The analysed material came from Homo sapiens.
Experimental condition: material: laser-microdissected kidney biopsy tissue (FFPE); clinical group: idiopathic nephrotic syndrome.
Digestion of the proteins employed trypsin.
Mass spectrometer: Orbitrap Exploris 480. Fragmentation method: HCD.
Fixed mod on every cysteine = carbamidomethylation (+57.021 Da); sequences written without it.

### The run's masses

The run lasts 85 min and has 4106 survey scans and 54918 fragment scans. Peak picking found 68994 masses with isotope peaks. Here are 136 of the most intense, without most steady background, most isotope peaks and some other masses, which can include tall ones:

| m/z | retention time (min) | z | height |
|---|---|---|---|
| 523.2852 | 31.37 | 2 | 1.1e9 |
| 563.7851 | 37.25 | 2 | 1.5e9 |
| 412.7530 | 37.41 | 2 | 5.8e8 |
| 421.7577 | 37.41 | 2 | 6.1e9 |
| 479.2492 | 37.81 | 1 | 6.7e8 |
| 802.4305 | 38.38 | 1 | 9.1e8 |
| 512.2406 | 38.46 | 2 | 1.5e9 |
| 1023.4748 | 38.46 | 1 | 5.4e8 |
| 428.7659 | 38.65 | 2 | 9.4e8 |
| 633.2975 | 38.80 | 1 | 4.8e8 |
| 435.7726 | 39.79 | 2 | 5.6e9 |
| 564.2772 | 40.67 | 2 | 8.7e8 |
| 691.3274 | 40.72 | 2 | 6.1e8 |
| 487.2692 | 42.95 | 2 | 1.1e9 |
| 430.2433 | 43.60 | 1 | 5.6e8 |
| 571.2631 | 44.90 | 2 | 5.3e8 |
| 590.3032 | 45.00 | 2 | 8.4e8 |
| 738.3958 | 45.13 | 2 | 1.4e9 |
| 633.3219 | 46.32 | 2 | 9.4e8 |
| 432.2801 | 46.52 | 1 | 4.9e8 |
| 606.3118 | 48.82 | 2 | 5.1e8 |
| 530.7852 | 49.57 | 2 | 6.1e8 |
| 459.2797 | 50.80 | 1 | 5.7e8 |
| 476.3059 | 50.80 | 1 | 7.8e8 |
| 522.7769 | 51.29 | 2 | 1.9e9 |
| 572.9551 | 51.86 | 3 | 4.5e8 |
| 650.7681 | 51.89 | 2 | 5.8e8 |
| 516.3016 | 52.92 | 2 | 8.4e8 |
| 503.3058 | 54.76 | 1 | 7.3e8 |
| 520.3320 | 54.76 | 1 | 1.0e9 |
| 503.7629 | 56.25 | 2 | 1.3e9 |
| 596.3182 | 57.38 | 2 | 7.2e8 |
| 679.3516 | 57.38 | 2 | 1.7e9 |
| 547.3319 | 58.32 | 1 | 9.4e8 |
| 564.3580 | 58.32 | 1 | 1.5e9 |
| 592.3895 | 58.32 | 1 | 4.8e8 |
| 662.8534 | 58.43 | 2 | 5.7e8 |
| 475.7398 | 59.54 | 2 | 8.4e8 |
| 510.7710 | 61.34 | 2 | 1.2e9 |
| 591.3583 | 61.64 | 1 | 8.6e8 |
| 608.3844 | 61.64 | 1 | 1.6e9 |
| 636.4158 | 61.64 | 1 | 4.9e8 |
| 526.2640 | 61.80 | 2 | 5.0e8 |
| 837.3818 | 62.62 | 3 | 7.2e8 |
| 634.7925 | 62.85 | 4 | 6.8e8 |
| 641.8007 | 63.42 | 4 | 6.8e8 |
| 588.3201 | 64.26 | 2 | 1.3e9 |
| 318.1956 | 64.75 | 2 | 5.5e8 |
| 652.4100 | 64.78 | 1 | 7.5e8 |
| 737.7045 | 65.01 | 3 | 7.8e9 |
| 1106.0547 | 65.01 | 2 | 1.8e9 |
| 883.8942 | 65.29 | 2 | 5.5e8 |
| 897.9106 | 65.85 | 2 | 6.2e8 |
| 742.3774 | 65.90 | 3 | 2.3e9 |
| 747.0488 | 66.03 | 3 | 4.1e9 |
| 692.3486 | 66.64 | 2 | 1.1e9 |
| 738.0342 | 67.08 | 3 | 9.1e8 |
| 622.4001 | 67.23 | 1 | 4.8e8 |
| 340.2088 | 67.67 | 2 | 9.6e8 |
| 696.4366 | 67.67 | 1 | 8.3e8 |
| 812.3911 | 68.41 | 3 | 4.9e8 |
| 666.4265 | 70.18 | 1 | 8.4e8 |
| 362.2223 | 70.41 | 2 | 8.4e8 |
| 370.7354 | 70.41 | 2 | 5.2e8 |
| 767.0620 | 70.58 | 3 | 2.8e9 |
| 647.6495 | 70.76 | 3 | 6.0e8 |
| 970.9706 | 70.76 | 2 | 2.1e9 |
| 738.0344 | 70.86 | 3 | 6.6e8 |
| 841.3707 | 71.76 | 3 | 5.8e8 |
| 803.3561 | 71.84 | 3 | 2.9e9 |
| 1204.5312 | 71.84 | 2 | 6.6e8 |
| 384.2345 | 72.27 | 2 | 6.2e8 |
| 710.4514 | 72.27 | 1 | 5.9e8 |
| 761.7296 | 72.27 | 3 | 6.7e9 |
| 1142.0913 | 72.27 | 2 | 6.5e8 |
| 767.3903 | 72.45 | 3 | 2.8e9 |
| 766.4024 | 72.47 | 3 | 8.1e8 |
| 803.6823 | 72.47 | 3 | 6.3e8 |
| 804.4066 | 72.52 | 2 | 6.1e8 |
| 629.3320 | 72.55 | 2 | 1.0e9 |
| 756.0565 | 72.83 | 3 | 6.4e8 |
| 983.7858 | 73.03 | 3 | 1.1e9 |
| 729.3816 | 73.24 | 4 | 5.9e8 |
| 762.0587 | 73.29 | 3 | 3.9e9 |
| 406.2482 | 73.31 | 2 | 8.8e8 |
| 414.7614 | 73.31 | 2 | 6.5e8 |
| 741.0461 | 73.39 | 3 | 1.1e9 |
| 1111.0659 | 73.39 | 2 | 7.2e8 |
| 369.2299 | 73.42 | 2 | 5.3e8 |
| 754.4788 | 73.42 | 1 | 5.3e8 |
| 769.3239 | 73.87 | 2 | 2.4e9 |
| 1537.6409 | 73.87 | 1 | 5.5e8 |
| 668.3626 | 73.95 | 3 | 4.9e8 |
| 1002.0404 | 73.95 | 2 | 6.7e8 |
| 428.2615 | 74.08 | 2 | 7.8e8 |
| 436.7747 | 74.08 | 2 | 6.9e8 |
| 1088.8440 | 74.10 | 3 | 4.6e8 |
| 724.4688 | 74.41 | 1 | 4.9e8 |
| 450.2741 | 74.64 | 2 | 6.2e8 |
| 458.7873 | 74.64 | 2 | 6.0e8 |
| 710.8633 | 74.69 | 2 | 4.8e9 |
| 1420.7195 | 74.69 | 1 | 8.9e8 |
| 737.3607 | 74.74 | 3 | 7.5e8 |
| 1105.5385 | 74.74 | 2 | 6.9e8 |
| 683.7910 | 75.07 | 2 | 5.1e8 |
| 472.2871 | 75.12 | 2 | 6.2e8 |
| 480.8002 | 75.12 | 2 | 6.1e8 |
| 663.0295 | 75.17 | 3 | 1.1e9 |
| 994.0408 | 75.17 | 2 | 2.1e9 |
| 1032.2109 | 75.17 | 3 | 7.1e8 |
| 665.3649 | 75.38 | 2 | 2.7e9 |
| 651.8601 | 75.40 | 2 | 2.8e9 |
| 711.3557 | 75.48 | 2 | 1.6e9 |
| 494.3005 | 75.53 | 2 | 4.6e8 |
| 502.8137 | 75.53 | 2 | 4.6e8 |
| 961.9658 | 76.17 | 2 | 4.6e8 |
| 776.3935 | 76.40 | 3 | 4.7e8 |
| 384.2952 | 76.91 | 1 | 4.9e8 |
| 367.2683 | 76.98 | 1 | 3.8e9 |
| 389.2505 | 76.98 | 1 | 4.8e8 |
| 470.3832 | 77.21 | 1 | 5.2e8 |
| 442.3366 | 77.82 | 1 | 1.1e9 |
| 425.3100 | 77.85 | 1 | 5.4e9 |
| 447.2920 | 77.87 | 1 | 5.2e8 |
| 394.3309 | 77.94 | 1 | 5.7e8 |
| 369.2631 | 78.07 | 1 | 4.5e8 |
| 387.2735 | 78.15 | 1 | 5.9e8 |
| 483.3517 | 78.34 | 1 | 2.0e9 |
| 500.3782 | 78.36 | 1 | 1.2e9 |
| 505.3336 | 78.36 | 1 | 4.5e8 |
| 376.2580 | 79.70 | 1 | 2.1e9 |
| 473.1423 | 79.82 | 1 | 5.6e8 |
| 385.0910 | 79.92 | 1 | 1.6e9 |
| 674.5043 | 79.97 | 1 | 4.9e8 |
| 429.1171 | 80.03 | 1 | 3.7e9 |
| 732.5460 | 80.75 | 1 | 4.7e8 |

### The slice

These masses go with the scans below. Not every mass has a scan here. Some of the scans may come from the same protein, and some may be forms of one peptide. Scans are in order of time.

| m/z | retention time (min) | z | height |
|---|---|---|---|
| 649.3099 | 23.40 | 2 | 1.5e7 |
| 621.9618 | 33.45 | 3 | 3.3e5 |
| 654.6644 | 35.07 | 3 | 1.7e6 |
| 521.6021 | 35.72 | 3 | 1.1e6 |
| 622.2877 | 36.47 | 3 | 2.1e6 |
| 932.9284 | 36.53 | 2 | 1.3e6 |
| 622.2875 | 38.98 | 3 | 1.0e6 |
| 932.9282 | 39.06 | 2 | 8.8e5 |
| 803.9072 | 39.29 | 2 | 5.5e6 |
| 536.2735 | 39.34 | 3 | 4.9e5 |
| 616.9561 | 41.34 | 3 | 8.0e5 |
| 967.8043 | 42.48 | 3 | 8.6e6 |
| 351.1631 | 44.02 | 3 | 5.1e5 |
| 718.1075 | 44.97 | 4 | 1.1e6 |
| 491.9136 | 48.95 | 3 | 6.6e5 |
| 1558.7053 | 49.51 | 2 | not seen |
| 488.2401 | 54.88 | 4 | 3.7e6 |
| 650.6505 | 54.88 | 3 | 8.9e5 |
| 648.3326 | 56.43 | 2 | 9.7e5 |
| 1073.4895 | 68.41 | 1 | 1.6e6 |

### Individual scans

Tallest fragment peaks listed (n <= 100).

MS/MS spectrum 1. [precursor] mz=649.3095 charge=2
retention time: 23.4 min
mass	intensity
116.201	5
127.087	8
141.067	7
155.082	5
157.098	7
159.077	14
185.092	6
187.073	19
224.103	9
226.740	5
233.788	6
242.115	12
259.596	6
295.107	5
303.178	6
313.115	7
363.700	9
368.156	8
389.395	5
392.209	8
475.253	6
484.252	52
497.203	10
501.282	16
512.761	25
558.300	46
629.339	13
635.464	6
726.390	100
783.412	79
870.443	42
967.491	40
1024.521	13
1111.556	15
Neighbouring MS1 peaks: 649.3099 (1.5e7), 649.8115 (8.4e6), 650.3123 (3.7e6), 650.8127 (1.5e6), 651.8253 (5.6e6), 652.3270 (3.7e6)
Ions assigned:
303.178	y3
501.282	y5
558.300	y6
629.339	y7
726.390	y8
363.700	y8++
783.412	y9
392.209	y9++
870.443	y10
967.491	y11
484.252	y11++
1024.521	y12
512.761	y12++
1111.556	y13
187.073	b2
475.253	y11-H2O++
313.115	b4-H2O
497.203	b6-H2O
159.077	a2
127.087	int(GP-CO)
155.082	int(GP)
157.098	int(PS-CO)
185.092	int(PS)
224.103	int(SGP-H2O)
242.115	int(SGP)
Putative IDs: {"GESGPSGPAGPTGAR": 0.99}
From: Collagen alpha-1(I) chain (COL1A1, P02452)

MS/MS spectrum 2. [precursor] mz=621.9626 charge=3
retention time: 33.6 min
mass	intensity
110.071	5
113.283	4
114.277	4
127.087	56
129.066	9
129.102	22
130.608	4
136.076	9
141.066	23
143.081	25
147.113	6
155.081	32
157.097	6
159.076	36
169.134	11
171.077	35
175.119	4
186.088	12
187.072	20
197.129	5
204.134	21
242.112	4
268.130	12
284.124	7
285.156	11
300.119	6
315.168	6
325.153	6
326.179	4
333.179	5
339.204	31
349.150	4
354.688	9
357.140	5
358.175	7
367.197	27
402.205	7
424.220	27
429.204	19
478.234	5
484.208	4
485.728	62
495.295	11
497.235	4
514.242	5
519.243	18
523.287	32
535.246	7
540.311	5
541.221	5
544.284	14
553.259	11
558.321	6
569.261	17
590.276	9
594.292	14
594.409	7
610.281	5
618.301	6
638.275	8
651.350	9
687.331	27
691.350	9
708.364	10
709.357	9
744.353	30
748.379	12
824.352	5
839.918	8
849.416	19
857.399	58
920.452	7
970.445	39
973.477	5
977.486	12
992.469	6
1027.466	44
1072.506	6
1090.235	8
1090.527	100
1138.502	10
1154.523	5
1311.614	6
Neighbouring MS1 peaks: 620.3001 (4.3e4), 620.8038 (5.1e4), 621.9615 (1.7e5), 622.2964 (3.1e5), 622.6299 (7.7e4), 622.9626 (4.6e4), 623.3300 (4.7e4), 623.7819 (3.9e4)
Ions assigned:
147.113	y1
204.134	y2
333.179	y3
519.243	y5
590.276	y6
687.331	y7
744.353	y8
857.399	y9
429.204	y9++
970.445	y10
485.728	y10++
1027.466	y11
514.242	y11++
1311.614	y14
187.072	b2
300.119	b3
357.140	b4
553.259	b6
610.281	b7
709.357	b8
129.102	y1-H2O
315.168	y3-H2O
1138.502	y12-NH3
569.261	y12-H2O++
535.246	b6-H2O
691.350	b8-H2O
159.076	a2
268.130	int(P[Oxidation]GP)
284.124	int(GP[Oxidation]P[Oxidation])
285.156	int(GVQ)
367.197	int(P[Oxidation]GPV)
424.220	int(P[Oxidation]GPVG)
523.287	int(P[Oxidation]GPVGV)
Putative IDs: {"GEP[Oxidation]GPVGVQGP[Oxidation]P[Oxidation]GPAGEEGK": 0.75}
From: Collagen alpha-1(I) chain (COL1A1, P02452), if the peptide is right

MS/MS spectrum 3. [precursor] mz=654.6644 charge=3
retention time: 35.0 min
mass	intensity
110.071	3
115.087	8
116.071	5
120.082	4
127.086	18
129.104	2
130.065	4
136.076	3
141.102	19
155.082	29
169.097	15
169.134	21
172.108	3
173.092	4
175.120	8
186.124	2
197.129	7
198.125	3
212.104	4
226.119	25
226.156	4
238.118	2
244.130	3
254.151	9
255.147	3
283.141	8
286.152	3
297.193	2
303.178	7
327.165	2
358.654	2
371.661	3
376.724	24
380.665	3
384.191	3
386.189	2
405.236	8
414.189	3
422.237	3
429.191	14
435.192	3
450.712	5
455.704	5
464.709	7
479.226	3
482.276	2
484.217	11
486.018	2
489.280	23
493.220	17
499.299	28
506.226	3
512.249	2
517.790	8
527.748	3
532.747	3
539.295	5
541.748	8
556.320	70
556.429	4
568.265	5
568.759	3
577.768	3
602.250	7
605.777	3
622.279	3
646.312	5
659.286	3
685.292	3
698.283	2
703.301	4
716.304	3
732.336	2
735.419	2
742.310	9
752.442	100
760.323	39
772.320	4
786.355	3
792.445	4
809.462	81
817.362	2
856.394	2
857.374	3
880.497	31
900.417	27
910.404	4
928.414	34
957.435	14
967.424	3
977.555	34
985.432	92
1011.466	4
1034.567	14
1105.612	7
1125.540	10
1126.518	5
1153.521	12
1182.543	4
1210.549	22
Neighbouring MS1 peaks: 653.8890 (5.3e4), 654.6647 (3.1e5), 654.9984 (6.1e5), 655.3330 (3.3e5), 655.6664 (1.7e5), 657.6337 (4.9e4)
Ions assigned:
175.120	y1
303.178	y3
499.299	y5
556.320	y6
752.442	y8
376.724	y8++
809.462	y9
405.236	y9++
880.497	y10
977.555	y11
489.280	y11++
1034.567	y12
517.790	y12++
1105.612	y13
602.250	b6
703.301	b7
760.323	b8
380.665	b8++
857.374	b9
429.191	b9++
928.414	b10
464.709	b10++
985.432	b11
493.220	b11++
541.748	b12++
1153.521	b13
1210.549	b14
605.777	b14++
286.152	y3-NH3
482.276	y5-NH3
539.295	y6-NH3
735.419	y8-NH3
685.292	b7-H2O
742.310	b8-H2O
371.661	b8-H2O++
910.404	b10-H2O
455.704	b10-H2O++
967.424	b11-H2O
484.217	b11-H2O++
532.747	b12-H2O++
568.265	b13-H2O++
900.417	a10
957.435	a11
1182.543	a14
127.086	int(GP-CO)
141.102	int(PA-CO)
155.082	int(GP)
169.097	int(PA)
169.134	int(PV-CO)
197.129	int(PV)
226.119	int(GPA)
254.151	int(GPV)
283.141	int(GPAG)
327.165	int(TGPA)
422.237	int(PAGPV)
Putative IDs: {"SGDRGETGPAGPAGPVGPVGAR": 0.99}
From: Collagen alpha-1(I) chain (COL1A1, P02452)

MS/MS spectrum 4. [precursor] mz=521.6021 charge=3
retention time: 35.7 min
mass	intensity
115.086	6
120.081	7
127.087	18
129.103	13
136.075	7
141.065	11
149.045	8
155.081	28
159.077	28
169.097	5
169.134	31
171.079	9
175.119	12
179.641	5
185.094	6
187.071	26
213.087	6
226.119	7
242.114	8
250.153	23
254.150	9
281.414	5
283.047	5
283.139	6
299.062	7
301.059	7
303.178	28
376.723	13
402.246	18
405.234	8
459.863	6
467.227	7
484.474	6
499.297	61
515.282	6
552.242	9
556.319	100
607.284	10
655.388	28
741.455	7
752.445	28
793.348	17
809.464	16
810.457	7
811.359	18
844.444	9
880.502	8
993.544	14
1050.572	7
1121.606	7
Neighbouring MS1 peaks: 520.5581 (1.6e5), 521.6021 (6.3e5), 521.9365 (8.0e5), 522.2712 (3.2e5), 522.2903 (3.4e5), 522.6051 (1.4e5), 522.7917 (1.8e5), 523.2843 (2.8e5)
Relative to scan 3, the neutral mass is about 399.19 Da lighter. The peaks in common include that scan's y3, y5, y6, y8, y8++, y9, y9++ and y10. Shifted by that mass: scan 3's b14 to 811.359 (b10 here).
Ions assigned:
175.119	y1
303.178	y3
402.246	y4
499.297	y5
250.153	y5++
556.319	y6
655.388	y7
752.445	y8
376.723	y8++
809.464	y9
405.234	y9++
880.502	y10
993.544	y11
1050.572	y12
1121.606	y13
187.071	b2
811.359	b10
552.242	b7-H2O
793.348	b10-H2O
159.077	a2
127.087	int(GP-CO)
155.081	int(GP)
169.097	int(PA)
185.094	int(P[Oxidation]A)
226.119	int(GPA)
242.114	int(AGP[Oxidation])
254.150	int(GPV)
283.139	int(GPAG)
467.227	int(PAGP[Oxidation]AG)
Putative IDs: {"GETGPAGP[Oxidation]AGPVGPVGAR": 0.90}
From: Collagen alpha-1(I) chain (COL1A1, P02452)

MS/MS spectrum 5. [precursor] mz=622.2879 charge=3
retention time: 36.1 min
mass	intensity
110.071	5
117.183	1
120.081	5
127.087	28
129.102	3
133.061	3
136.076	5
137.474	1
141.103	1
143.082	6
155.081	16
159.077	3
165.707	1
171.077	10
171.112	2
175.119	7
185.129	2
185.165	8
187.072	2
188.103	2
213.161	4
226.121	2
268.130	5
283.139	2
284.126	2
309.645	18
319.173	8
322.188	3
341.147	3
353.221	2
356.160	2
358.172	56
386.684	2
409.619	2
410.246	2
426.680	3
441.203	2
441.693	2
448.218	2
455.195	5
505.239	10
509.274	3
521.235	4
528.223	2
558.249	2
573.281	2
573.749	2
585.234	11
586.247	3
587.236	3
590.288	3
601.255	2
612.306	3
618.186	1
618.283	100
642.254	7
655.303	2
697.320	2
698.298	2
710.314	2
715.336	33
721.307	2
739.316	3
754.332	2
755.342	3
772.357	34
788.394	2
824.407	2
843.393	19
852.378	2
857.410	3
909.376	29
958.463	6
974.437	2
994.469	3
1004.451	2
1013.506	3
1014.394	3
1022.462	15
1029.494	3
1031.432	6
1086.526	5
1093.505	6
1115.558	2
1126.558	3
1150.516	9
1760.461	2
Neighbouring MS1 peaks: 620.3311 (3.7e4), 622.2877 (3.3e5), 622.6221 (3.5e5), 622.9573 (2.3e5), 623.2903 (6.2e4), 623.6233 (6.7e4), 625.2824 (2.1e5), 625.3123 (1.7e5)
Ions assigned:
175.119	y1
319.173	y3
448.218	y4
505.239	y5
618.283	y6
309.645	y6++
715.336	y7
358.172	y7++
772.357	y8
386.684	y8++
843.393	y9
1013.506	y11
1126.558	y12
612.306	y13++
171.077	b2
284.126	b3
341.147	b4
585.234	b6
642.254	b7
739.316	b8
909.376	b10
1022.462	b11
1093.505	b12
1150.516	b13
601.255	y6-NH3
697.320	y7-H2O
755.342	y8-NH3
521.235	b6-CH4SO
721.307	b8-H2O
958.463	b11-CH4SO
1004.451	b11-H2O
1086.526	b13-CH4SO
143.082	a2
994.469	a11
127.087	int(GP-CO)
155.081	int(GP)
159.077	int(GE-CO)
171.112	int(GL)
185.129	int(LA)
187.072	int(GE)
268.130	int(P[Oxidation]GP)
509.274	int(PP[Oxidation]GLAG)
Putative IDs: {"GP[Oxidation]P[Oxidation]GPM[Oxidation]GPP[Oxidation]GLAGPP[Oxidation]GESGR": 0.45, "GP[Oxidation]P[Oxidation]GP[Oxidation]MGPP[Oxidation]GLAGPP[Oxidation]GESGR": 0.20, "GPP[Oxidation]GP[Oxidation]M[Oxidation]GPP[Oxidation]GLAGPP[Oxidation]GESGR": 0.05}
Positional isomers that this scan does not fully resolve.
From: Collagen alpha-1(I) chain (COL1A1, P02452), if the peptide is right

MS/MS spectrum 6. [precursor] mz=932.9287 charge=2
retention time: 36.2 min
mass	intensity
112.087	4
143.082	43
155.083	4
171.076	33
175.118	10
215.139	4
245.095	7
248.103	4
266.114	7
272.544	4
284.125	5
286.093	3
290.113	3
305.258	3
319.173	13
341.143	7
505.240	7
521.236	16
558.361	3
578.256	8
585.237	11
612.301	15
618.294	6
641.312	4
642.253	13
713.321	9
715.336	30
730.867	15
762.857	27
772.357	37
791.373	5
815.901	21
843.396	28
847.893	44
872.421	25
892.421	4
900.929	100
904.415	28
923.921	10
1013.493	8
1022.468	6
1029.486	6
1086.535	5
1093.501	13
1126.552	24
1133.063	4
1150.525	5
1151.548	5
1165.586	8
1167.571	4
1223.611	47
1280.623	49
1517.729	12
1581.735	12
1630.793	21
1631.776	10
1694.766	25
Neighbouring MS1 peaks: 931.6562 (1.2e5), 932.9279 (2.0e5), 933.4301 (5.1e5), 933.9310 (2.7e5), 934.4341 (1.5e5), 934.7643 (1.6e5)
Ions assigned:
175.118	y1
319.173	y3
505.240	y5
618.294	y6
715.336	y7
772.357	y8
843.396	y9
1013.493	y11
1126.552	y12
1223.611	y13
612.301	y13++
1280.623	y14
762.857	y16++
1581.735	y17
791.373	y17++
1694.766	y18
847.893	y18++
904.415	y19++
171.076	b2
284.125	b3
341.143	b4
585.237	b6
642.253	b7
1022.468	b11
1093.501	b12
1150.525	b13
1517.729	y17-CH4SO
1630.793	y18-CH4SO
872.421	y19-CH4SO++
266.114	b3-H2O
521.236	b6-CH4SO
578.256	b7-CH4SO
143.082	a2
900.929	precursor-CH4SO++
923.921	precursor-H2O++
155.083	int(GP)
245.095	int(PM[Oxidation])
112.087	Imm-R-NH3
Putative IDs: {"GP[Oxidation]P[Oxidation]GPM[Oxidation]GPP[Oxidation]GLAGPP[Oxidation]GESGR": 0.55, "GP[Oxidation]P[Oxidation]GP[Oxidation]MGPP[Oxidation]GLAGPP[Oxidation]GESGR": 0.15}
Positional isomers that this scan does not fully resolve.
From: Collagen alpha-1(I) chain (COL1A1, P02452), if the peptide is right

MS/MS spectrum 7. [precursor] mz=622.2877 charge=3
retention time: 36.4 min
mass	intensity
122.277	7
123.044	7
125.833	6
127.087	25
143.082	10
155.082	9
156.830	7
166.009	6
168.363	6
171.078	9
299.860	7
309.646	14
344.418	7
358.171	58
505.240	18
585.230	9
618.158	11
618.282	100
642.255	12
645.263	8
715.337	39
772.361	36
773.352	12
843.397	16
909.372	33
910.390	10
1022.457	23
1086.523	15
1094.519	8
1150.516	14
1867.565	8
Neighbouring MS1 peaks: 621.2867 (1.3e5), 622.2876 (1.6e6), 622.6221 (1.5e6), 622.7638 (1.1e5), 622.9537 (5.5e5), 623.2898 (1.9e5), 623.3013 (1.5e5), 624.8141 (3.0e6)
Ions assigned:
505.240	y5
618.282	y6
309.646	y6++
715.337	y7
358.171	y7++
772.361	y8
843.397	y9
155.082	b2
585.230	b6
642.255	b7
909.372	b10
1022.457	b11
1150.516	b13
1086.523	b13-CH4SO
127.087	a2
143.082	int(P[Oxidation]G-CO)
171.078	int(P[Oxidation]G)
Putative IDs: {"GPP[Oxidation]GP[Oxidation]M[Oxidation]GPP[Oxidation]GLAGPP[Oxidation]GESGR": 0.15, "GP[Oxidation]P[Oxidation]GPM[Oxidation]GPP[Oxidation]GLAGPP[Oxidation]GESGR": 0.10, "GP[Oxidation]P[Oxidation]GP[Oxidation]MGPP[Oxidation]GLAGPP[Oxidation]GESGR": 0.05}
Positional isomers that this scan does not fully resolve.
From: Collagen alpha-1(I) chain (COL1A1, P02452), if the peptide is right

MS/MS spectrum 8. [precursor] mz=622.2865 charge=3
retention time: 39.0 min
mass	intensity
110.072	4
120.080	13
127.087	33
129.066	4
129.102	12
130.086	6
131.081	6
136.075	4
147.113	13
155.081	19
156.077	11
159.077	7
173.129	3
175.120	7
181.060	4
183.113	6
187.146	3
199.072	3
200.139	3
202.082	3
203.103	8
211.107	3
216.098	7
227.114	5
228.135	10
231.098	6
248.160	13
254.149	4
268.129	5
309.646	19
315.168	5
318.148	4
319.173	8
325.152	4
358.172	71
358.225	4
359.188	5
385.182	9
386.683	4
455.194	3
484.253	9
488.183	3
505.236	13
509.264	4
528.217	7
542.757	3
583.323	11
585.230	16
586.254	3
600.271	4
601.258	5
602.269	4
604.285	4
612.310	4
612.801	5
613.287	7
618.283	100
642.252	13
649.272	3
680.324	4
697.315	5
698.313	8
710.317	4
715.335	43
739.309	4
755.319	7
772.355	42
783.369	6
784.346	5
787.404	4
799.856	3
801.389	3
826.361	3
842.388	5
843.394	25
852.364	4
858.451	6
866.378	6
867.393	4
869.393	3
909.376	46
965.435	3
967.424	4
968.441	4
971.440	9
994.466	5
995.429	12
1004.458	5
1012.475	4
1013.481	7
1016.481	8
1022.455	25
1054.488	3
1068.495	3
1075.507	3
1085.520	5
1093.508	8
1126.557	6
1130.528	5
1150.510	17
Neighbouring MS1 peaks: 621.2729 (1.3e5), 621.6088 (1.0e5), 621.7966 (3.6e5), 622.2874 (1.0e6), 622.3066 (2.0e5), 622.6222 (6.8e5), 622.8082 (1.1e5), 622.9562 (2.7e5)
Ions assigned:
175.120	y1
319.173	y3
505.236	y5
618.283	y6
309.646	y6++
715.335	y7
358.172	y7++
772.355	y8
386.683	y8++
843.394	y9
1126.557	y12
612.310	y13++
155.081	b2
268.129	b3
325.152	b4
585.230	b6
642.252	b7
739.309	b8
852.364	b9
909.376	b10
1022.455	b11
1093.508	b12
1150.510	b13
216.098	y4-NH3++
600.271	y6-H2O
601.258	y6-NH3
697.315	y7-H2O
698.313	y7-NH3
755.319	y8-NH3
826.361	y9-NH3
1004.458	b11-H2O
127.087	a2
994.466	a11
129.066	int(AG)
183.113	int(PP[Oxidation]-CO)
211.107	int(PP[Oxidation])
488.183	int(P[Oxidation]GP[Oxidation]M[Oxidation]G)
Putative IDs: {"GPP[Oxidation]GP[Oxidation]M[Oxidation]GPP[Oxidation]GLAGPP[Oxidation]GESGR": 0.85}
From: Collagen alpha-1(I) chain (COL1A1, P02452)

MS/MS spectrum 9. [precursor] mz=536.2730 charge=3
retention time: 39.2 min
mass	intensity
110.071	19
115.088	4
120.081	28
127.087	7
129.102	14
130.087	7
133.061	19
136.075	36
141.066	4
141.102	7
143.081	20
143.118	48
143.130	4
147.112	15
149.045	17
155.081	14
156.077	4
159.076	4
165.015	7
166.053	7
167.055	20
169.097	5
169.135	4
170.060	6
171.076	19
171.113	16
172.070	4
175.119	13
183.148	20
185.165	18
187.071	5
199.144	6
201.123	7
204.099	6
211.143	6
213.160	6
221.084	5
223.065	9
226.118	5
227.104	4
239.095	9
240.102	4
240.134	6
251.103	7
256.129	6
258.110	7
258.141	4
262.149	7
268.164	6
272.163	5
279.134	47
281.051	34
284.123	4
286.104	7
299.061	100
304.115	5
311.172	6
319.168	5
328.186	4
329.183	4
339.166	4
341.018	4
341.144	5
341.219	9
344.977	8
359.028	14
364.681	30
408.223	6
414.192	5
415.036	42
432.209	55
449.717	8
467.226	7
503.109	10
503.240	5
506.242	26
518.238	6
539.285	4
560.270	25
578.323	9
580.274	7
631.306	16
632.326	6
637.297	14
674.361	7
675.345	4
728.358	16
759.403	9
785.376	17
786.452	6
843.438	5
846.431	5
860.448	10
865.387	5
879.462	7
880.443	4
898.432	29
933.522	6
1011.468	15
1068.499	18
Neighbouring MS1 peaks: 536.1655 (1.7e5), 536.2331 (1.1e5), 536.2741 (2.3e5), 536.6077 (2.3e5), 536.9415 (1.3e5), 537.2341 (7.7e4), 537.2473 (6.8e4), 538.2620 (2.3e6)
Ions assigned:
147.112	y1
319.168	y3
432.209	y4
503.240	y5
560.270	y6
631.306	y7
728.358	y8
364.681	y8++
785.376	y9
898.432	y10
449.717	y10++
1011.468	y11
506.242	y11++
1068.499	y12
171.113	b2
272.163	b3
329.183	b4
879.462	b10
129.102	y1-H2O
130.087	y1-NH3
414.192	y4-H2O
311.172	b4-H2O
408.223	b5-H2O
578.323	b7-H2O
143.118	a2
226.118	int(GPA)
256.129	int(TGP)
268.164	int(GPI)
284.123	int(GP[Oxidation]P[Oxidation])
286.104	int(P[Oxidation]GD)
339.166	int(P[Oxidation]GPA)
341.144	int(GP[Oxidation]P[Oxidation]G)
467.226	int(P[Oxidation]GPAGA)
Putative IDs: {"GLTGPIGP[Oxidation]P[Oxidation]GPAGAP[Oxidation]GDK": 0.90}
From: Collagen alpha-1(I) chain (COL1A1, P02452)

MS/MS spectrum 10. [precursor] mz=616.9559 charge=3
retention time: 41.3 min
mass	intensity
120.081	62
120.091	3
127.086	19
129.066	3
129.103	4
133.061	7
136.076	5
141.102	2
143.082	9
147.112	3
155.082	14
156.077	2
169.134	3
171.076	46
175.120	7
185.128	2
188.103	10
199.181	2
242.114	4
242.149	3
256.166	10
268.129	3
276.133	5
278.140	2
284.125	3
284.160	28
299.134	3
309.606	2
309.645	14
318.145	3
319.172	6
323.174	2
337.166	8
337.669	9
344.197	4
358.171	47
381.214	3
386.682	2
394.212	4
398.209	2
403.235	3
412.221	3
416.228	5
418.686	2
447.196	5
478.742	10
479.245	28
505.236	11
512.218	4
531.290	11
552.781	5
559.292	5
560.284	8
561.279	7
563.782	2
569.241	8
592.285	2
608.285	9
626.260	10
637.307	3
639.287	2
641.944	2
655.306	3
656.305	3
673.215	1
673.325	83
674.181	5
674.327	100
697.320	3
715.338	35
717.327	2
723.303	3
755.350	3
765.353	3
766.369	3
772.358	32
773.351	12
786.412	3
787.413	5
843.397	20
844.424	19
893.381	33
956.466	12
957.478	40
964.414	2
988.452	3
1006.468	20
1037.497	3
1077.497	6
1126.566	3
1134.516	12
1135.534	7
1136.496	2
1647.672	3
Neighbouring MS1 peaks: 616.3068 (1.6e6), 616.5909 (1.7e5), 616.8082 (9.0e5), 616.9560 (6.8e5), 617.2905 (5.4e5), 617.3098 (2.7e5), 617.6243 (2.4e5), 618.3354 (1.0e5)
Ions assigned:
175.120	y1
319.172	y3
505.236	y5
309.645	y6++
715.338	y7
358.171	y7++
772.358	y8
386.682	y8++
843.397	y9
956.466	y10
478.742	y10++
563.782	y12++
155.082	b2
268.129	b3
569.241	b6
626.260	b7
723.303	b8
893.381	b10
1006.468	b11
1077.497	b12
1134.516	b13
697.320	y7-H2O
988.452	b11-H2O
127.086	a2
242.149	int(GLA)
284.160	int(P[Oxidation]GL)
381.214	int(PP[Oxidation]GL)
412.221	int(P[Oxidation]GLAG)
512.218	int(PP[Oxidation]GPM[Oxidation])
Putative IDs: {"GPP[Oxidation]GPM[Oxidation]GPP[Oxidation]GLAGPP[Oxidation]GESGR": 0.40, "GPP[Oxidation]GP[Oxidation]MGPP[Oxidation]GLAGPP[Oxidation]GESGR": 0.20, "GP[Oxidation]P[Oxidation]GPMGPP[Oxidation]GLAGPP[Oxidation]GESGR": 0.10}
Positional isomers that this scan does not fully resolve.
From: Collagen alpha-1(I) chain (COL1A1, P02452), if the peptide is right

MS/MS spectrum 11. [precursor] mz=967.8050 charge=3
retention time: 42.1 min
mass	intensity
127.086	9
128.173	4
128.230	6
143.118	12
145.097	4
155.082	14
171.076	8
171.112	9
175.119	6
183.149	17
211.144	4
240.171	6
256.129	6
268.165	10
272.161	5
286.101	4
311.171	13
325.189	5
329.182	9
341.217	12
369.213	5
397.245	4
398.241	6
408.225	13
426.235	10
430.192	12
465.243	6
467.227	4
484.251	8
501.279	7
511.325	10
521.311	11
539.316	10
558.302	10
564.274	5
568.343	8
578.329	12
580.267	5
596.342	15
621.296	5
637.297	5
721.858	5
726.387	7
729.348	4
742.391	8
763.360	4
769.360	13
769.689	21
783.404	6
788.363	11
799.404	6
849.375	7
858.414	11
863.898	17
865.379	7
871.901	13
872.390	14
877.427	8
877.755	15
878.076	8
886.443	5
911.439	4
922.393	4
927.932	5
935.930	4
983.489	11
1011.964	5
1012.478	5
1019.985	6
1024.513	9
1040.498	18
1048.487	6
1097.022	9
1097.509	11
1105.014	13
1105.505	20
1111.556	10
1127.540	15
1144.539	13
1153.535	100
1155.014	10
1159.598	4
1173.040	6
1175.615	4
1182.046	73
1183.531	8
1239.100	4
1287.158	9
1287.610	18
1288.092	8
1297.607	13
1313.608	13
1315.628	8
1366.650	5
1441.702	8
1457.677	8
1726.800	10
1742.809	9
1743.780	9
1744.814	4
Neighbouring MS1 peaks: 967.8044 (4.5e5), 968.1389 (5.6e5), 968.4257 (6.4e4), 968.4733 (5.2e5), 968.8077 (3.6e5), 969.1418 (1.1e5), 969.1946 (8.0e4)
Compared with scan 9, the neutral mass is about 1294.60 Da heavier. Shared peaks include that scan's b2, b3 and b4. Shifted by that mass, divided by the ion's charge: that scan's y1 to 1441.702 (y16 here), y4 to 1726.800 (y19 here), y11++ to 1153.535 (y26++ here).
Ions assigned:
175.119	y1
501.279	y5
558.302	y6
742.391	y8
799.404	y9
886.443	y10
983.489	y11
1127.540	y13
564.274	y13++
1313.608	y15
1441.702	y16
1726.800	y19
863.898	y19++
927.932	y21++
1019.985	y23++
1048.487	y24++
1105.014	y25++
1153.535	y26++
1182.046	y27++
1315.628	y30++
171.112	b2
272.161	b3
329.182	b4
426.235	b5
539.316	b6
596.342	b7
1175.615	b14
484.251	y5-NH3
1144.539	y26-H2O++
1173.040	y27-H2O++
311.171	b4-H2O
408.225	b5-H2O
521.311	b6-H2O
578.329	b7-H2O
143.118	a2
398.241	a5
511.325	a6
568.343	a7
127.086	int(GP-CO)
155.082	int(GP)
171.076	int(P[Oxidation]G)
183.149	int(PI-CO)
211.144	int(PI)
256.129	int(TGP)
268.165	int(GPI)
286.101	int(P[Oxidation]GD)
325.189	int(GPIG)
369.213	int(LTGP)
430.192	int(DKGE)
Putative IDs: {"GLTGPIGPP[Oxidation]GP[Oxidation]AGAP[Oxidation]GDKGESGPSGP[Oxidation]AGPTGAR": 0.60, "GLTGPIGPP[Oxidation]GP[Oxidation]AGAP[Oxidation]GDKGESGP[Oxidation]SGPAGPTGAR": 0.05}
Positional isomers that this scan does not fully resolve.
From: Collagen alpha-1(I) chain (COL1A1, P02452), if the peptide is right

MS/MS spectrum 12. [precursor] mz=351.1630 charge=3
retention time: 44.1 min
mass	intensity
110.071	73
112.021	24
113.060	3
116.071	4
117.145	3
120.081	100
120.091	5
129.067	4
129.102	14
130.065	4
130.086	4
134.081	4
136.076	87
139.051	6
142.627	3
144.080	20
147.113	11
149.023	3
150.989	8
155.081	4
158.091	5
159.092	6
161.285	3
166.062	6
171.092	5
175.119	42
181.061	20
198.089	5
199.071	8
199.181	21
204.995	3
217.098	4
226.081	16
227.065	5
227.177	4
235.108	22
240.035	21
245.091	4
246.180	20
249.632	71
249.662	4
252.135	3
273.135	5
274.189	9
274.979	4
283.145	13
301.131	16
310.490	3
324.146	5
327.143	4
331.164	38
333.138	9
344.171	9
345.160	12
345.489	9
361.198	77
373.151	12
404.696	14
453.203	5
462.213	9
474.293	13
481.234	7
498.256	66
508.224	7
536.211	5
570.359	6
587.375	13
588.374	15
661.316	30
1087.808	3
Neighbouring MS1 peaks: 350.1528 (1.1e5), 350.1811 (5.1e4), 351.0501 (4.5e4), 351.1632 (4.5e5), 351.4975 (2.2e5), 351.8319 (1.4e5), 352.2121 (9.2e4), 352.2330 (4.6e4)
Ions assigned:
175.119	y1
361.198	y2
498.256	y3
249.632	y3++
661.316	y4
331.164	y4++
404.696	y5++
462.213	y6++
158.091	y1-NH3
344.171	y2-NH3
481.234	y3-NH3
453.203	y6-H2O++
226.081	b2-H2O
227.065	b2-NH3
373.151	b3-H2O
536.211	b4-H2O
345.160	precursor-H2O+++
345.489	precursor-NH3+++
273.135	int(YH-CO)
301.131	int(YH)
324.146	int(HW)
110.071	Imm-H
120.081	Imm-F
136.076	Imm-Y
159.092	Imm-W
Putative IDs: {"QDFYHWR": 0.99}
From: Arachidonate 12-lipoxygenase, 12R-type (ALOX12B, O75342)

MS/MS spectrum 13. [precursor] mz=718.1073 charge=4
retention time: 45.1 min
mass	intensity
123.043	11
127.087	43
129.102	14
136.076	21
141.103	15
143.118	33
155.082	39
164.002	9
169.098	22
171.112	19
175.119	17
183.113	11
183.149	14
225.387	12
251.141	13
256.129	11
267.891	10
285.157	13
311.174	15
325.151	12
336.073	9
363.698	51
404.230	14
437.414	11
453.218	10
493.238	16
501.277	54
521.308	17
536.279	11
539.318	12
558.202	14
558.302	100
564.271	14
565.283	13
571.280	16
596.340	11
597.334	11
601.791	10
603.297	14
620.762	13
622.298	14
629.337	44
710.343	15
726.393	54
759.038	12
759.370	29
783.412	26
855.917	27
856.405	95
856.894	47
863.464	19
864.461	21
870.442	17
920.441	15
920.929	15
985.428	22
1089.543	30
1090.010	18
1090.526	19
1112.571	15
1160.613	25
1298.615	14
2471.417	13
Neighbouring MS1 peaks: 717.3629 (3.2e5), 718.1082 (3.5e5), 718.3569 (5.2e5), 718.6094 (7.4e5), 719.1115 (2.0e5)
Ions assigned:
175.119	y1
404.230	y4
501.277	y5
251.141	y5++
558.302	y6
629.337	y7
726.393	y8
363.698	y8++
783.412	y9
870.442	y10
171.112	b2
539.318	b6
596.340	b7
863.464	b10
311.174	b4-H2O
521.308	b6-H2O
143.118	a2
256.129	int(TGP)
325.151	int(GPP[Oxidation]G)
493.238	int(PP[Oxidation]GPAG)
864.461	b10 isotope
Putative IDs: {"GLTGPIGPP[Oxidation]GPAGAP[Oxidation]GDKGESGPSGPAGPTGAR": 0.30}
From: Collagen alpha-1(I) chain (COL1A1, P02452), if the peptide is right

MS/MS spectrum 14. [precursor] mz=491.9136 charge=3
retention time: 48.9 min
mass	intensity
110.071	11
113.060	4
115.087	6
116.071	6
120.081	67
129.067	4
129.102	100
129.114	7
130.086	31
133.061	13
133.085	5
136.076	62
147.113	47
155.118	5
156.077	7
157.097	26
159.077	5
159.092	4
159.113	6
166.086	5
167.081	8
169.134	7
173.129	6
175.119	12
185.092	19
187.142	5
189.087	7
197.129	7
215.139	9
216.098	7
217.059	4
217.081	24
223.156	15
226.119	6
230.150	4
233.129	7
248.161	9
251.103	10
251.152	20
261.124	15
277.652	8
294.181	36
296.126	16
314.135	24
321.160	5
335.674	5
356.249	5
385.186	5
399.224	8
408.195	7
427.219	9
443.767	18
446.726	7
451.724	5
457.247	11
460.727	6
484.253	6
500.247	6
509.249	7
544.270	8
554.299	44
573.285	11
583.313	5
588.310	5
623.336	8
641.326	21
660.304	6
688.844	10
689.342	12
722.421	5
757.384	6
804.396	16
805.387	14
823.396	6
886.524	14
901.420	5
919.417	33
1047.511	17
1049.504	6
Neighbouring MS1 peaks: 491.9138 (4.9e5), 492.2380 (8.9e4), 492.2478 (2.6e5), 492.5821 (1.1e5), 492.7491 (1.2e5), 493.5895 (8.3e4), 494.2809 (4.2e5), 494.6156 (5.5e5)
Ions assigned:
147.113	y1
294.181	y2
457.247	y3
554.299	y4
277.652	y4++
641.326	y5
804.396	y6
919.417	y7
1047.511	y8
688.844	y11++
185.092	b2
314.135	b3
427.219	b4
335.674	b6++
460.727	b8++
509.249	b9++
129.102	y1-H2O
130.086	y1-NH3
901.420	y7-H2O
167.081	b2-H2O
296.126	b3-H2O
408.195	b7-H2O++
500.247	b9-H2O++
157.097	a2
399.224	a4
189.087	int(SE-CO)
217.081	int(SE)
233.129	int(PY-CO)
251.103	int(YS)
261.124	int(PY)
120.081	Imm-F
136.076	Imm-Y
689.342	y11++ isotope
Putative IDs: {"PSEIKDYSPYFK": 0.99}
From: Keratin, type I cytoskeletal 16 (KRT16, P08779) (or a close relative), a common contaminant

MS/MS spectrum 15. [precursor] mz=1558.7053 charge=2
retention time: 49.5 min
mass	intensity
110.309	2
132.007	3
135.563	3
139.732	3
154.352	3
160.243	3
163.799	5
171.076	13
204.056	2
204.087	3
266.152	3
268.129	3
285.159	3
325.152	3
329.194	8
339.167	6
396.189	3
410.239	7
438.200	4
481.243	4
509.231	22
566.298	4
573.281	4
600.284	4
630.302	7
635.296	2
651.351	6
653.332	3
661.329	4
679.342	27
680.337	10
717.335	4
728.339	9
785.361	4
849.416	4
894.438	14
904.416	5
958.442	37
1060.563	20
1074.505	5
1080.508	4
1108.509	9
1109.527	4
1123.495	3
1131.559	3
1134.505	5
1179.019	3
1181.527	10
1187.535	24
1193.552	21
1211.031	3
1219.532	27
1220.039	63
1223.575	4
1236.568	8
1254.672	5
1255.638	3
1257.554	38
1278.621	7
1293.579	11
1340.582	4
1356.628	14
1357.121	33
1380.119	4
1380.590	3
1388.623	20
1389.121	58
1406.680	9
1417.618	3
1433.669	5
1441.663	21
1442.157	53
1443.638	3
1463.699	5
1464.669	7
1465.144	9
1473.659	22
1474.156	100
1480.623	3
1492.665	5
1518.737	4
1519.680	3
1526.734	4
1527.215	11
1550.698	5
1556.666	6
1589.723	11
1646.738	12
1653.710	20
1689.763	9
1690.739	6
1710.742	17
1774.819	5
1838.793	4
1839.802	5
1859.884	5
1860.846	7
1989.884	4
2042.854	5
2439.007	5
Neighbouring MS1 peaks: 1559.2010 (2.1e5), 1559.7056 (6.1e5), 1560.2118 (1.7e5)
Ions assigned:
329.194	y3
573.281	y5
630.302	y6
717.335	y7
958.442	y10
1257.554	y13
1443.638	y15
1556.666	y16
1653.710	y17
1710.742	y18
1838.793	y19
2042.854	y21
1134.505	y23++
1219.532	y25++
1388.623	y29++
1473.659	y31++
679.342	b8
849.416	b10
1074.505	b12
1131.559	b13
1278.621	b14
1406.680	b15
1463.699	b16
1859.884	b20
653.332	y7-CH4SO
894.438	y10-CH4SO
1080.508	y12-CH4SO
1193.552	y13-CH4SO
1492.665	y16-CH4SO
1589.723	y17-CH4SO
1646.738	y18-CH4SO
1187.535	y25-CH4SO++
1211.031	y25-NH3++
1356.628	y29-CH4SO++
1380.119	y29-NH3++
1441.663	y31-CH4SO++
1464.669	y31-H2O++
1465.144	y31-NH3++
266.152	b3-H2O
661.329	b8-H2O
651.351	a8
268.129	int(P[Oxidation]GP)
325.152	int(GPP[Oxidation]G)
339.167	int(PP[Oxidation]GA)
396.189	int(P[Oxidation]GPQ)
438.200	int(P[Oxidation]GPP[Oxidation]G)
1220.039	y25++ isotope
1357.121	y29-CH4SO++ isotope
1389.121	y29++ isotope
1442.157	y31-CH4SO++ isotope
1839.802	y19 isotope
Putative IDs: {"GLP[Oxidation]GPP[Oxidation]GAP[Oxidation]GPQGFQGPP[Oxidation]GEP[Oxidation]GEP[Oxidation]GASGPM[Oxidation]GPR": 0.65, "GLP[Oxidation]GP[Oxidation]PGAP[Oxidation]GPQGFQGPP[Oxidation]GEP[Oxidation]GEP[Oxidation]GASGPM[Oxidation]GPR": 0.05}
Positional isomers that this scan does not fully resolve.
From: Collagen alpha-1(I) chain (COL1A1, P02452), if the peptide is right

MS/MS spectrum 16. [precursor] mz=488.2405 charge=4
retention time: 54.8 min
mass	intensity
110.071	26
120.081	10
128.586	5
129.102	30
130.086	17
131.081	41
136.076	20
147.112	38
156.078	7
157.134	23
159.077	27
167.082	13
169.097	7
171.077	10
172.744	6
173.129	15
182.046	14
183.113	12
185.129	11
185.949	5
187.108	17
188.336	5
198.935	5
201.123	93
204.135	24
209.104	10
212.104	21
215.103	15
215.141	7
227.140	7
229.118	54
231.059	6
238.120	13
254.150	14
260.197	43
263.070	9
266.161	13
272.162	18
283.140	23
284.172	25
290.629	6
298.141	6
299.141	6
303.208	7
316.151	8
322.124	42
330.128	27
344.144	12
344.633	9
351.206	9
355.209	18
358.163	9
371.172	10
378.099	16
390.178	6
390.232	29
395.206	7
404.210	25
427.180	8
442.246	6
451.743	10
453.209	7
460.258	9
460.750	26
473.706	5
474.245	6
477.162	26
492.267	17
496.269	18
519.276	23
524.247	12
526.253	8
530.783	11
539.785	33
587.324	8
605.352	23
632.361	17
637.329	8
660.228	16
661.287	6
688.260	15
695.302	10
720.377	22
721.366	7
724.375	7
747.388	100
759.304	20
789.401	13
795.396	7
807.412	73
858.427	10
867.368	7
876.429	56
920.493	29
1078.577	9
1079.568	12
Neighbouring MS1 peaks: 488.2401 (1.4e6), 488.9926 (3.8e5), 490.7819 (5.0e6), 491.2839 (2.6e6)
Ions assigned:
147.112	y1
284.172	y2
355.209	y3
492.267	y4
605.352	y5
720.377	y6
807.412	y7
404.210	y7++
920.493	y8
460.750	y8++
496.269	y9++
1078.577	y10
539.785	y10++
215.103	b2
330.128	b3
477.162	b4
688.260	b6
759.304	b7
129.102	y1-H2O
130.086	y1-NH3
266.161	y2-H2O
238.120	y4-NH3++
789.401	y7-H2O
395.206	y7-H2O++
451.743	y8-H2O++
530.783	y10-H2O++
587.324	y11-H2O++
695.302	b7-CH4SO
187.108	a2
254.150	int(ALS-H2O)
272.162	int(ALS)
283.140	int(PNA)
298.141	int(LSD-H2O)
316.151	int(LSD)
378.099	int(DDM[Oxidation])
453.209	int(SDLH)
110.071	Imm-H
Putative IDs: {"VDDM[Oxidation]PNALSALSDLHAHK": 0.90, "VDDMP[Oxidation]NALSALSDLHAHK": 0.10}
Positional isomers that this scan does not fully resolve.
From: Hemoglobin subunit alpha (HBA1, P69905) (or a close relative)

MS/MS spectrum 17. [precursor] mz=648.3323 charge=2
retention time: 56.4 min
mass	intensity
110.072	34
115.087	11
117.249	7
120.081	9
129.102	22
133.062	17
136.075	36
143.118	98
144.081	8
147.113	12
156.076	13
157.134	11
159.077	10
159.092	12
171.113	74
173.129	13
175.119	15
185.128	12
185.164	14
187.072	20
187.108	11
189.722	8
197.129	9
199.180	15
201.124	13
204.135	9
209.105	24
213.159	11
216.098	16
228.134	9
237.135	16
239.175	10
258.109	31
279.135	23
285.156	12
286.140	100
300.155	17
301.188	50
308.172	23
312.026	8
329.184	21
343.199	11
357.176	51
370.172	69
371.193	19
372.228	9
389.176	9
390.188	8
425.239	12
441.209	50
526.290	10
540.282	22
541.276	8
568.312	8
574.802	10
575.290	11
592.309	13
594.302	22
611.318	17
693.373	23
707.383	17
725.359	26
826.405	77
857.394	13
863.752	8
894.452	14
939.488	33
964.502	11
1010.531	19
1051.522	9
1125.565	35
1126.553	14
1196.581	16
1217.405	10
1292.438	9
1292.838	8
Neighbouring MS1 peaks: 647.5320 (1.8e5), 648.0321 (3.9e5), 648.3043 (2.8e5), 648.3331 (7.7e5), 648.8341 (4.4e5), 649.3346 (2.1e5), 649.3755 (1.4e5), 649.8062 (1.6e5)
Ions assigned:
370.172	y3
441.209	y4
540.282	y5
611.318	y6
725.359	y7
826.405	y8
939.488	y9
1010.531	y10
1196.581	y12
171.113	b2
286.140	b3
357.176	b4
143.118	a2
329.184	a4
157.134	int(AL-CO)
159.077	int(AD-CO)
185.128	int(AL)
187.072	int(AD)
209.105	int(AH)
216.098	int(TN)
237.135	int(HV)
258.109	int(ADA)
285.156	int(NAV)
300.155	int(DAL)
308.172	int(VAH)
371.193	int(ADAL)
110.072	Imm-H
Putative IDs: {"VADALTNAVAHVD": 0.99}
From: Hemoglobin subunit alpha (HBA1, P69905) (or a close relative)

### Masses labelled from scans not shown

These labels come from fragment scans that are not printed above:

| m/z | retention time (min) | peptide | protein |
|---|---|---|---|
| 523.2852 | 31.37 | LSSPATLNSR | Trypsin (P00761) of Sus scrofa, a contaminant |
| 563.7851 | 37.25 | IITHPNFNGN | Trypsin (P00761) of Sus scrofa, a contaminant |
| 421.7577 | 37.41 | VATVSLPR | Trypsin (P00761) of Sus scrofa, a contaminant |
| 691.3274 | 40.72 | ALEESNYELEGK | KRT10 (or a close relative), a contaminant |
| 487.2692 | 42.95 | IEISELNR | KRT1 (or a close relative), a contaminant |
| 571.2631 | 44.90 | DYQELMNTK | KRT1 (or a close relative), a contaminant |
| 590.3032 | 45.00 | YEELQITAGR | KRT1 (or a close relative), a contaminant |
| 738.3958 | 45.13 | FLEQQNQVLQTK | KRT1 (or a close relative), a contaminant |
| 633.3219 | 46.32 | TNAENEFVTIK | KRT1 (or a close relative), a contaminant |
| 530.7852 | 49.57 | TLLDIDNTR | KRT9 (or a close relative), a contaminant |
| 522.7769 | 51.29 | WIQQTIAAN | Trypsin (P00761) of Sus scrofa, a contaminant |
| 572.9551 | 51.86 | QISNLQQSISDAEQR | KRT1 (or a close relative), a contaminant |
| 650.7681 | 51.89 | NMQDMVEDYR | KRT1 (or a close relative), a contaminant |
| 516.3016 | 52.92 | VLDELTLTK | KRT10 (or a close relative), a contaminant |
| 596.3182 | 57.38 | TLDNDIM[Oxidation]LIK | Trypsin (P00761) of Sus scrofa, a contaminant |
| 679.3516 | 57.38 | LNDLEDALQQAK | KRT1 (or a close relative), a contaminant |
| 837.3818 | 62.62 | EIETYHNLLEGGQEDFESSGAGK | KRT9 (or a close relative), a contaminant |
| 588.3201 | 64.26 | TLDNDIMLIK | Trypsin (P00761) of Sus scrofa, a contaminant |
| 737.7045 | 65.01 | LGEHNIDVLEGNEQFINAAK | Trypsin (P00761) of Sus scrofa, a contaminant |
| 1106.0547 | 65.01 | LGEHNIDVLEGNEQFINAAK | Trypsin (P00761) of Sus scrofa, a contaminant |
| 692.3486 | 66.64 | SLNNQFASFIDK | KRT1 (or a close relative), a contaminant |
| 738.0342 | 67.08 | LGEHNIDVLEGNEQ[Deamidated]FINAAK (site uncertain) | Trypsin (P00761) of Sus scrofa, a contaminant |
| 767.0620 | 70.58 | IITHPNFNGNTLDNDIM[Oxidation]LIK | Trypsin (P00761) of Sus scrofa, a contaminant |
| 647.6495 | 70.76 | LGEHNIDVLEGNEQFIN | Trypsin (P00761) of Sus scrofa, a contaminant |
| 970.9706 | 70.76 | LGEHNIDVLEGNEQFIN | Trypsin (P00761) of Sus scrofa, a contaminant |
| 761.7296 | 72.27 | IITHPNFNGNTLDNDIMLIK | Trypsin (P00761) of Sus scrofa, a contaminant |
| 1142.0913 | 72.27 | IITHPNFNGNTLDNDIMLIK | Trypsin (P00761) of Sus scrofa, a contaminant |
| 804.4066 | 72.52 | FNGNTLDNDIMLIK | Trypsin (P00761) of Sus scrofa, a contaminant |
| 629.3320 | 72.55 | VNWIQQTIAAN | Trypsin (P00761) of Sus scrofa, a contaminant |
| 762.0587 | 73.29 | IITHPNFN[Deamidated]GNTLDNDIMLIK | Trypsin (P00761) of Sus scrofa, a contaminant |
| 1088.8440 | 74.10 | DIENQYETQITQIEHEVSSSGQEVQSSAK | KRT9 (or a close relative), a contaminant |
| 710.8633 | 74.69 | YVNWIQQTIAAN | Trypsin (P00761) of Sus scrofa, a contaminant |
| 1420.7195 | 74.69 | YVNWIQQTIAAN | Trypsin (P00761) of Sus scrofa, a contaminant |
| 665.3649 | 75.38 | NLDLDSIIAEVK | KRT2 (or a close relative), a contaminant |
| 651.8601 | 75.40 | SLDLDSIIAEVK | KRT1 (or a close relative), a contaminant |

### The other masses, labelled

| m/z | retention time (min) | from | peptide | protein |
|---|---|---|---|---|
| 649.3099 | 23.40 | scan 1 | GESGPSGPAGPTGAR | COL1A1 |
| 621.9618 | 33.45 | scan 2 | GEP[Oxidation]GPVGVQGP[Oxidation]P[Oxidation]GPAGEEGK (uncertain) | COL1A1, if the peptide is right |
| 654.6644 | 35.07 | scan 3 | SGDRGETGPAGPAGPVGPVGAR | COL1A1 |
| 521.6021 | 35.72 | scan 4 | GETGPAGP[Oxidation]AGPVGPVGAR | COL1A1 |
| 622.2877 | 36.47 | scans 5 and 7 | GP[Oxidation]P[Oxidation]GPM[Oxidation]GPP[Oxidation]GLAGPP[Oxidation]GESGR (only a guess) | COL1A1, if the peptide is right |
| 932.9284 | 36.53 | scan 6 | GP[Oxidation]P[Oxidation]GPM[Oxidation]GPP[Oxidation]GLAGPP[Oxidation]GESGR (uncertain) | COL1A1, if the peptide is right |
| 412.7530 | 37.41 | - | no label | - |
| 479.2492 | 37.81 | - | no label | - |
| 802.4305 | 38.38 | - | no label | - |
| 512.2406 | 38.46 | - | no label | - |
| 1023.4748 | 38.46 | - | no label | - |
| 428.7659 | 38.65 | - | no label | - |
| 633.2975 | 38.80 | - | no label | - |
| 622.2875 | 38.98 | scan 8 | GPP[Oxidation]GP[Oxidation]M[Oxidation]GPP[Oxidation]GLAGPP[Oxidation]GESGR | COL1A1 |
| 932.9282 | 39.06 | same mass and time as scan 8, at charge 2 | GPP[Oxidation]GP[Oxidation]M[Oxidation]GPP[Oxidation]GLAGPP[Oxidation]GESGR | COL1A1 |
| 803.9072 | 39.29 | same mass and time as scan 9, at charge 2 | GLTGPIGP[Oxidation]P[Oxidation]GPAGAP[Oxidation]GDK | COL1A1 |
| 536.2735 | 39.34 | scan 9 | GLTGPIGP[Oxidation]P[Oxidation]GPAGAP[Oxidation]GDK | COL1A1 |
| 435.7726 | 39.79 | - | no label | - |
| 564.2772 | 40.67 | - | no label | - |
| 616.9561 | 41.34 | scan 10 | GPP[Oxidation]GPM[Oxidation]GPP[Oxidation]GLAGPP[Oxidation]GESGR (only a guess) | COL1A1, if the peptide is right |
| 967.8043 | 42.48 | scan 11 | GLTGPIGPP[Oxidation]GP[Oxidation]AGAP[Oxidation]GDKGESGPSGP[Oxidation]AGPTGAR (uncertain) | COL1A1, if the peptide is right |
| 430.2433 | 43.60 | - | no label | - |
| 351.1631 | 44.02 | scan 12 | QDFYHWR | ALOX12B |
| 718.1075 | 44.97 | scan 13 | GLTGPIGPP[Oxidation]GPAGAP[Oxidation]GDKGESGPSGPAGPTGAR (only a guess) | COL1A1, if the peptide is right |
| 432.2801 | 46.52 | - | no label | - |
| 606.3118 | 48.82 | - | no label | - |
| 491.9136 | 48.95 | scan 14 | PSEIKDYSPYFK | KRT16 (or a close relative), a contaminant |
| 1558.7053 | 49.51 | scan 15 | GLP[Oxidation]GPP[Oxidation]GAP[Oxidation]GPQGFQGPP[Oxidation]GEP[Oxidation]GEP[Oxidation]GASGPM[Oxidation]GPR (uncertain) | COL1A1, if the peptide is right |
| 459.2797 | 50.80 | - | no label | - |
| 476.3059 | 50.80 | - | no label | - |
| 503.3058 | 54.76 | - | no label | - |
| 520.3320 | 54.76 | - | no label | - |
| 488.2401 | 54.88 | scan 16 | VDDM[Oxidation]PNALSALSDLHAHK (site uncertain) | HBA1 (or a close relative) |
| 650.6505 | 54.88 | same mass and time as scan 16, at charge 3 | VDDM[Oxidation]PNALSALSDLHAHK (site uncertain) | HBA1 (or a close relative) |
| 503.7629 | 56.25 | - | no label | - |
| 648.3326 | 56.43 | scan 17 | VADALTNAVAHVD | HBA1 (or a close relative) |
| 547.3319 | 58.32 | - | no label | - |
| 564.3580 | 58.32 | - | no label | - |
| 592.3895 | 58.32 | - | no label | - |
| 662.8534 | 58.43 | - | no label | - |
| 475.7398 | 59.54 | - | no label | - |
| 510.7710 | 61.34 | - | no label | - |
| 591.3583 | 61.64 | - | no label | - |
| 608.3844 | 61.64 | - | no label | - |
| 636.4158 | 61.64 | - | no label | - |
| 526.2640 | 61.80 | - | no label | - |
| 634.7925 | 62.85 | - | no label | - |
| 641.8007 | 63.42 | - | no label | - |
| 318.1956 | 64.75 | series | likely a PEG-type polymer or detergent, one of a series with steps of C2H4O | - |
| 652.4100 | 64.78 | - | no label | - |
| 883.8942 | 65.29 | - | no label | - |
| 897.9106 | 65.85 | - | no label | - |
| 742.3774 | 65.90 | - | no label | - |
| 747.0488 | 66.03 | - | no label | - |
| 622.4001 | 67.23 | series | likely a PEG-type polymer or detergent, one of a series with steps of C2H4O | - |
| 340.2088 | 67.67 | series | likely a PEG-type polymer or detergent, one of a series with steps of C2H4O | - |
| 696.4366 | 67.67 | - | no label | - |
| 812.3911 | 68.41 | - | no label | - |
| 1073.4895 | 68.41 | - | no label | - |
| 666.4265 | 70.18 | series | likely a PEG-type polymer or detergent, one of a series with steps of C2H4O | - |
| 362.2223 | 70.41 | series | likely a PEG-type polymer or detergent, one of a series with steps of C2H4O | - |
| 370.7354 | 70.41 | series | likely a PEG-type polymer or detergent, one of a series with steps of C2H4O | - |
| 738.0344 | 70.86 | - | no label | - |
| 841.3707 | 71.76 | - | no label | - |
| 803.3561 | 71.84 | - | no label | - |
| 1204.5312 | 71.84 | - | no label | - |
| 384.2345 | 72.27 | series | likely a PEG-type polymer or detergent, one of a series with steps of C2H4O | - |
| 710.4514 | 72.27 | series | likely a PEG-type polymer or detergent, one of a series with steps of C2H4O | - |
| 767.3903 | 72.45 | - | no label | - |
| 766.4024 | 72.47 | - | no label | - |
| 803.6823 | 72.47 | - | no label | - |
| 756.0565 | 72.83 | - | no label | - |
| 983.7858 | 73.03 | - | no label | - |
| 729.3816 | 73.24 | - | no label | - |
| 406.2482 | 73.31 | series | likely a PEG-type polymer or detergent, one of a series with steps of C2H4O | - |
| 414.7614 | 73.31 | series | likely a PEG-type polymer or detergent, one of a series with steps of C2H4O | - |
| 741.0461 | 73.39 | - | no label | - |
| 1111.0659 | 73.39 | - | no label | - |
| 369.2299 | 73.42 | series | likely a PEG-type polymer or detergent, one of a series with steps of C2H4O | - |
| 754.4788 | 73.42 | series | likely a PEG-type polymer or detergent, one of a series with steps of C2H4O | - |
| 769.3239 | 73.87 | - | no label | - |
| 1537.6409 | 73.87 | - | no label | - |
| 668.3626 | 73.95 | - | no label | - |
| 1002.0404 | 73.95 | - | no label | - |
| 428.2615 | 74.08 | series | likely a PEG-type polymer or detergent, one of a series with steps of C2H4O | - |
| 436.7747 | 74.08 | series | likely a PEG-type polymer or detergent, one of a series with steps of C2H4O | - |
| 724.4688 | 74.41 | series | likely a PEG-type polymer or detergent, one of a series with steps of C2H4O | - |
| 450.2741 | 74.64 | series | likely a PEG-type polymer or detergent, one of a series with steps of C2H4O | - |
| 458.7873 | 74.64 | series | likely a PEG-type polymer or detergent, one of a series with steps of C2H4O | - |
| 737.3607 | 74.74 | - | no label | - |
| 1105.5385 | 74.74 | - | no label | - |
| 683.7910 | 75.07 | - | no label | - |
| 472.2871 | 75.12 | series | likely a PEG-type polymer or detergent, one of a series with steps of C2H4O | - |
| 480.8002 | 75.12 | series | likely a PEG-type polymer or detergent, one of a series with steps of C2H4O | - |
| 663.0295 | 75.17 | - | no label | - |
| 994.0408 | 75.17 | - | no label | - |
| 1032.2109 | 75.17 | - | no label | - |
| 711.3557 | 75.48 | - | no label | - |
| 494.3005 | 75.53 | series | likely a PEG-type polymer or detergent, one of a series with steps of C2H4O | - |
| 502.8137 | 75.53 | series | likely a PEG-type polymer or detergent, one of a series with steps of C2H4O | - |
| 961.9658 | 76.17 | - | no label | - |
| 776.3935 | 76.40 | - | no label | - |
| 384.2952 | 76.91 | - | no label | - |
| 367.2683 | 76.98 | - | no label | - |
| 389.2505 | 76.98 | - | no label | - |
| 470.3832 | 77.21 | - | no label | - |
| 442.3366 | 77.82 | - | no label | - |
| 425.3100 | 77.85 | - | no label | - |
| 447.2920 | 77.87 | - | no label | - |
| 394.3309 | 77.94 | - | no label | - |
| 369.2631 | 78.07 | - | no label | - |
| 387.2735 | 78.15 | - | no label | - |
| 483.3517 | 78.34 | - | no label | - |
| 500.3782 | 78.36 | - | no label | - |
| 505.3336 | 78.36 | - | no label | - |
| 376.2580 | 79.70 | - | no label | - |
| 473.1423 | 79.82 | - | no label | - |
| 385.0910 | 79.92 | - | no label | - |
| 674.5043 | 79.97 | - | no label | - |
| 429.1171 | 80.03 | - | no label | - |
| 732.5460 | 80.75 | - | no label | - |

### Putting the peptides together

- Scans 1, 3, 4, 8 and 9: 5 peptides of Collagen alpha-1(I) chain (COL1A1, P02452). These scans cover residues 764-796, 995-1014 and 1063-1084 of its 1464 residues. Scans 2, 5, 6, 7, 10, 11, 13 and 15 may belong here too.
- Scans 16 and 17: 2 peptides of Hemoglobin subunit alpha (HBA1, P69905). These scans cover residues 63-91 of its 142 residues.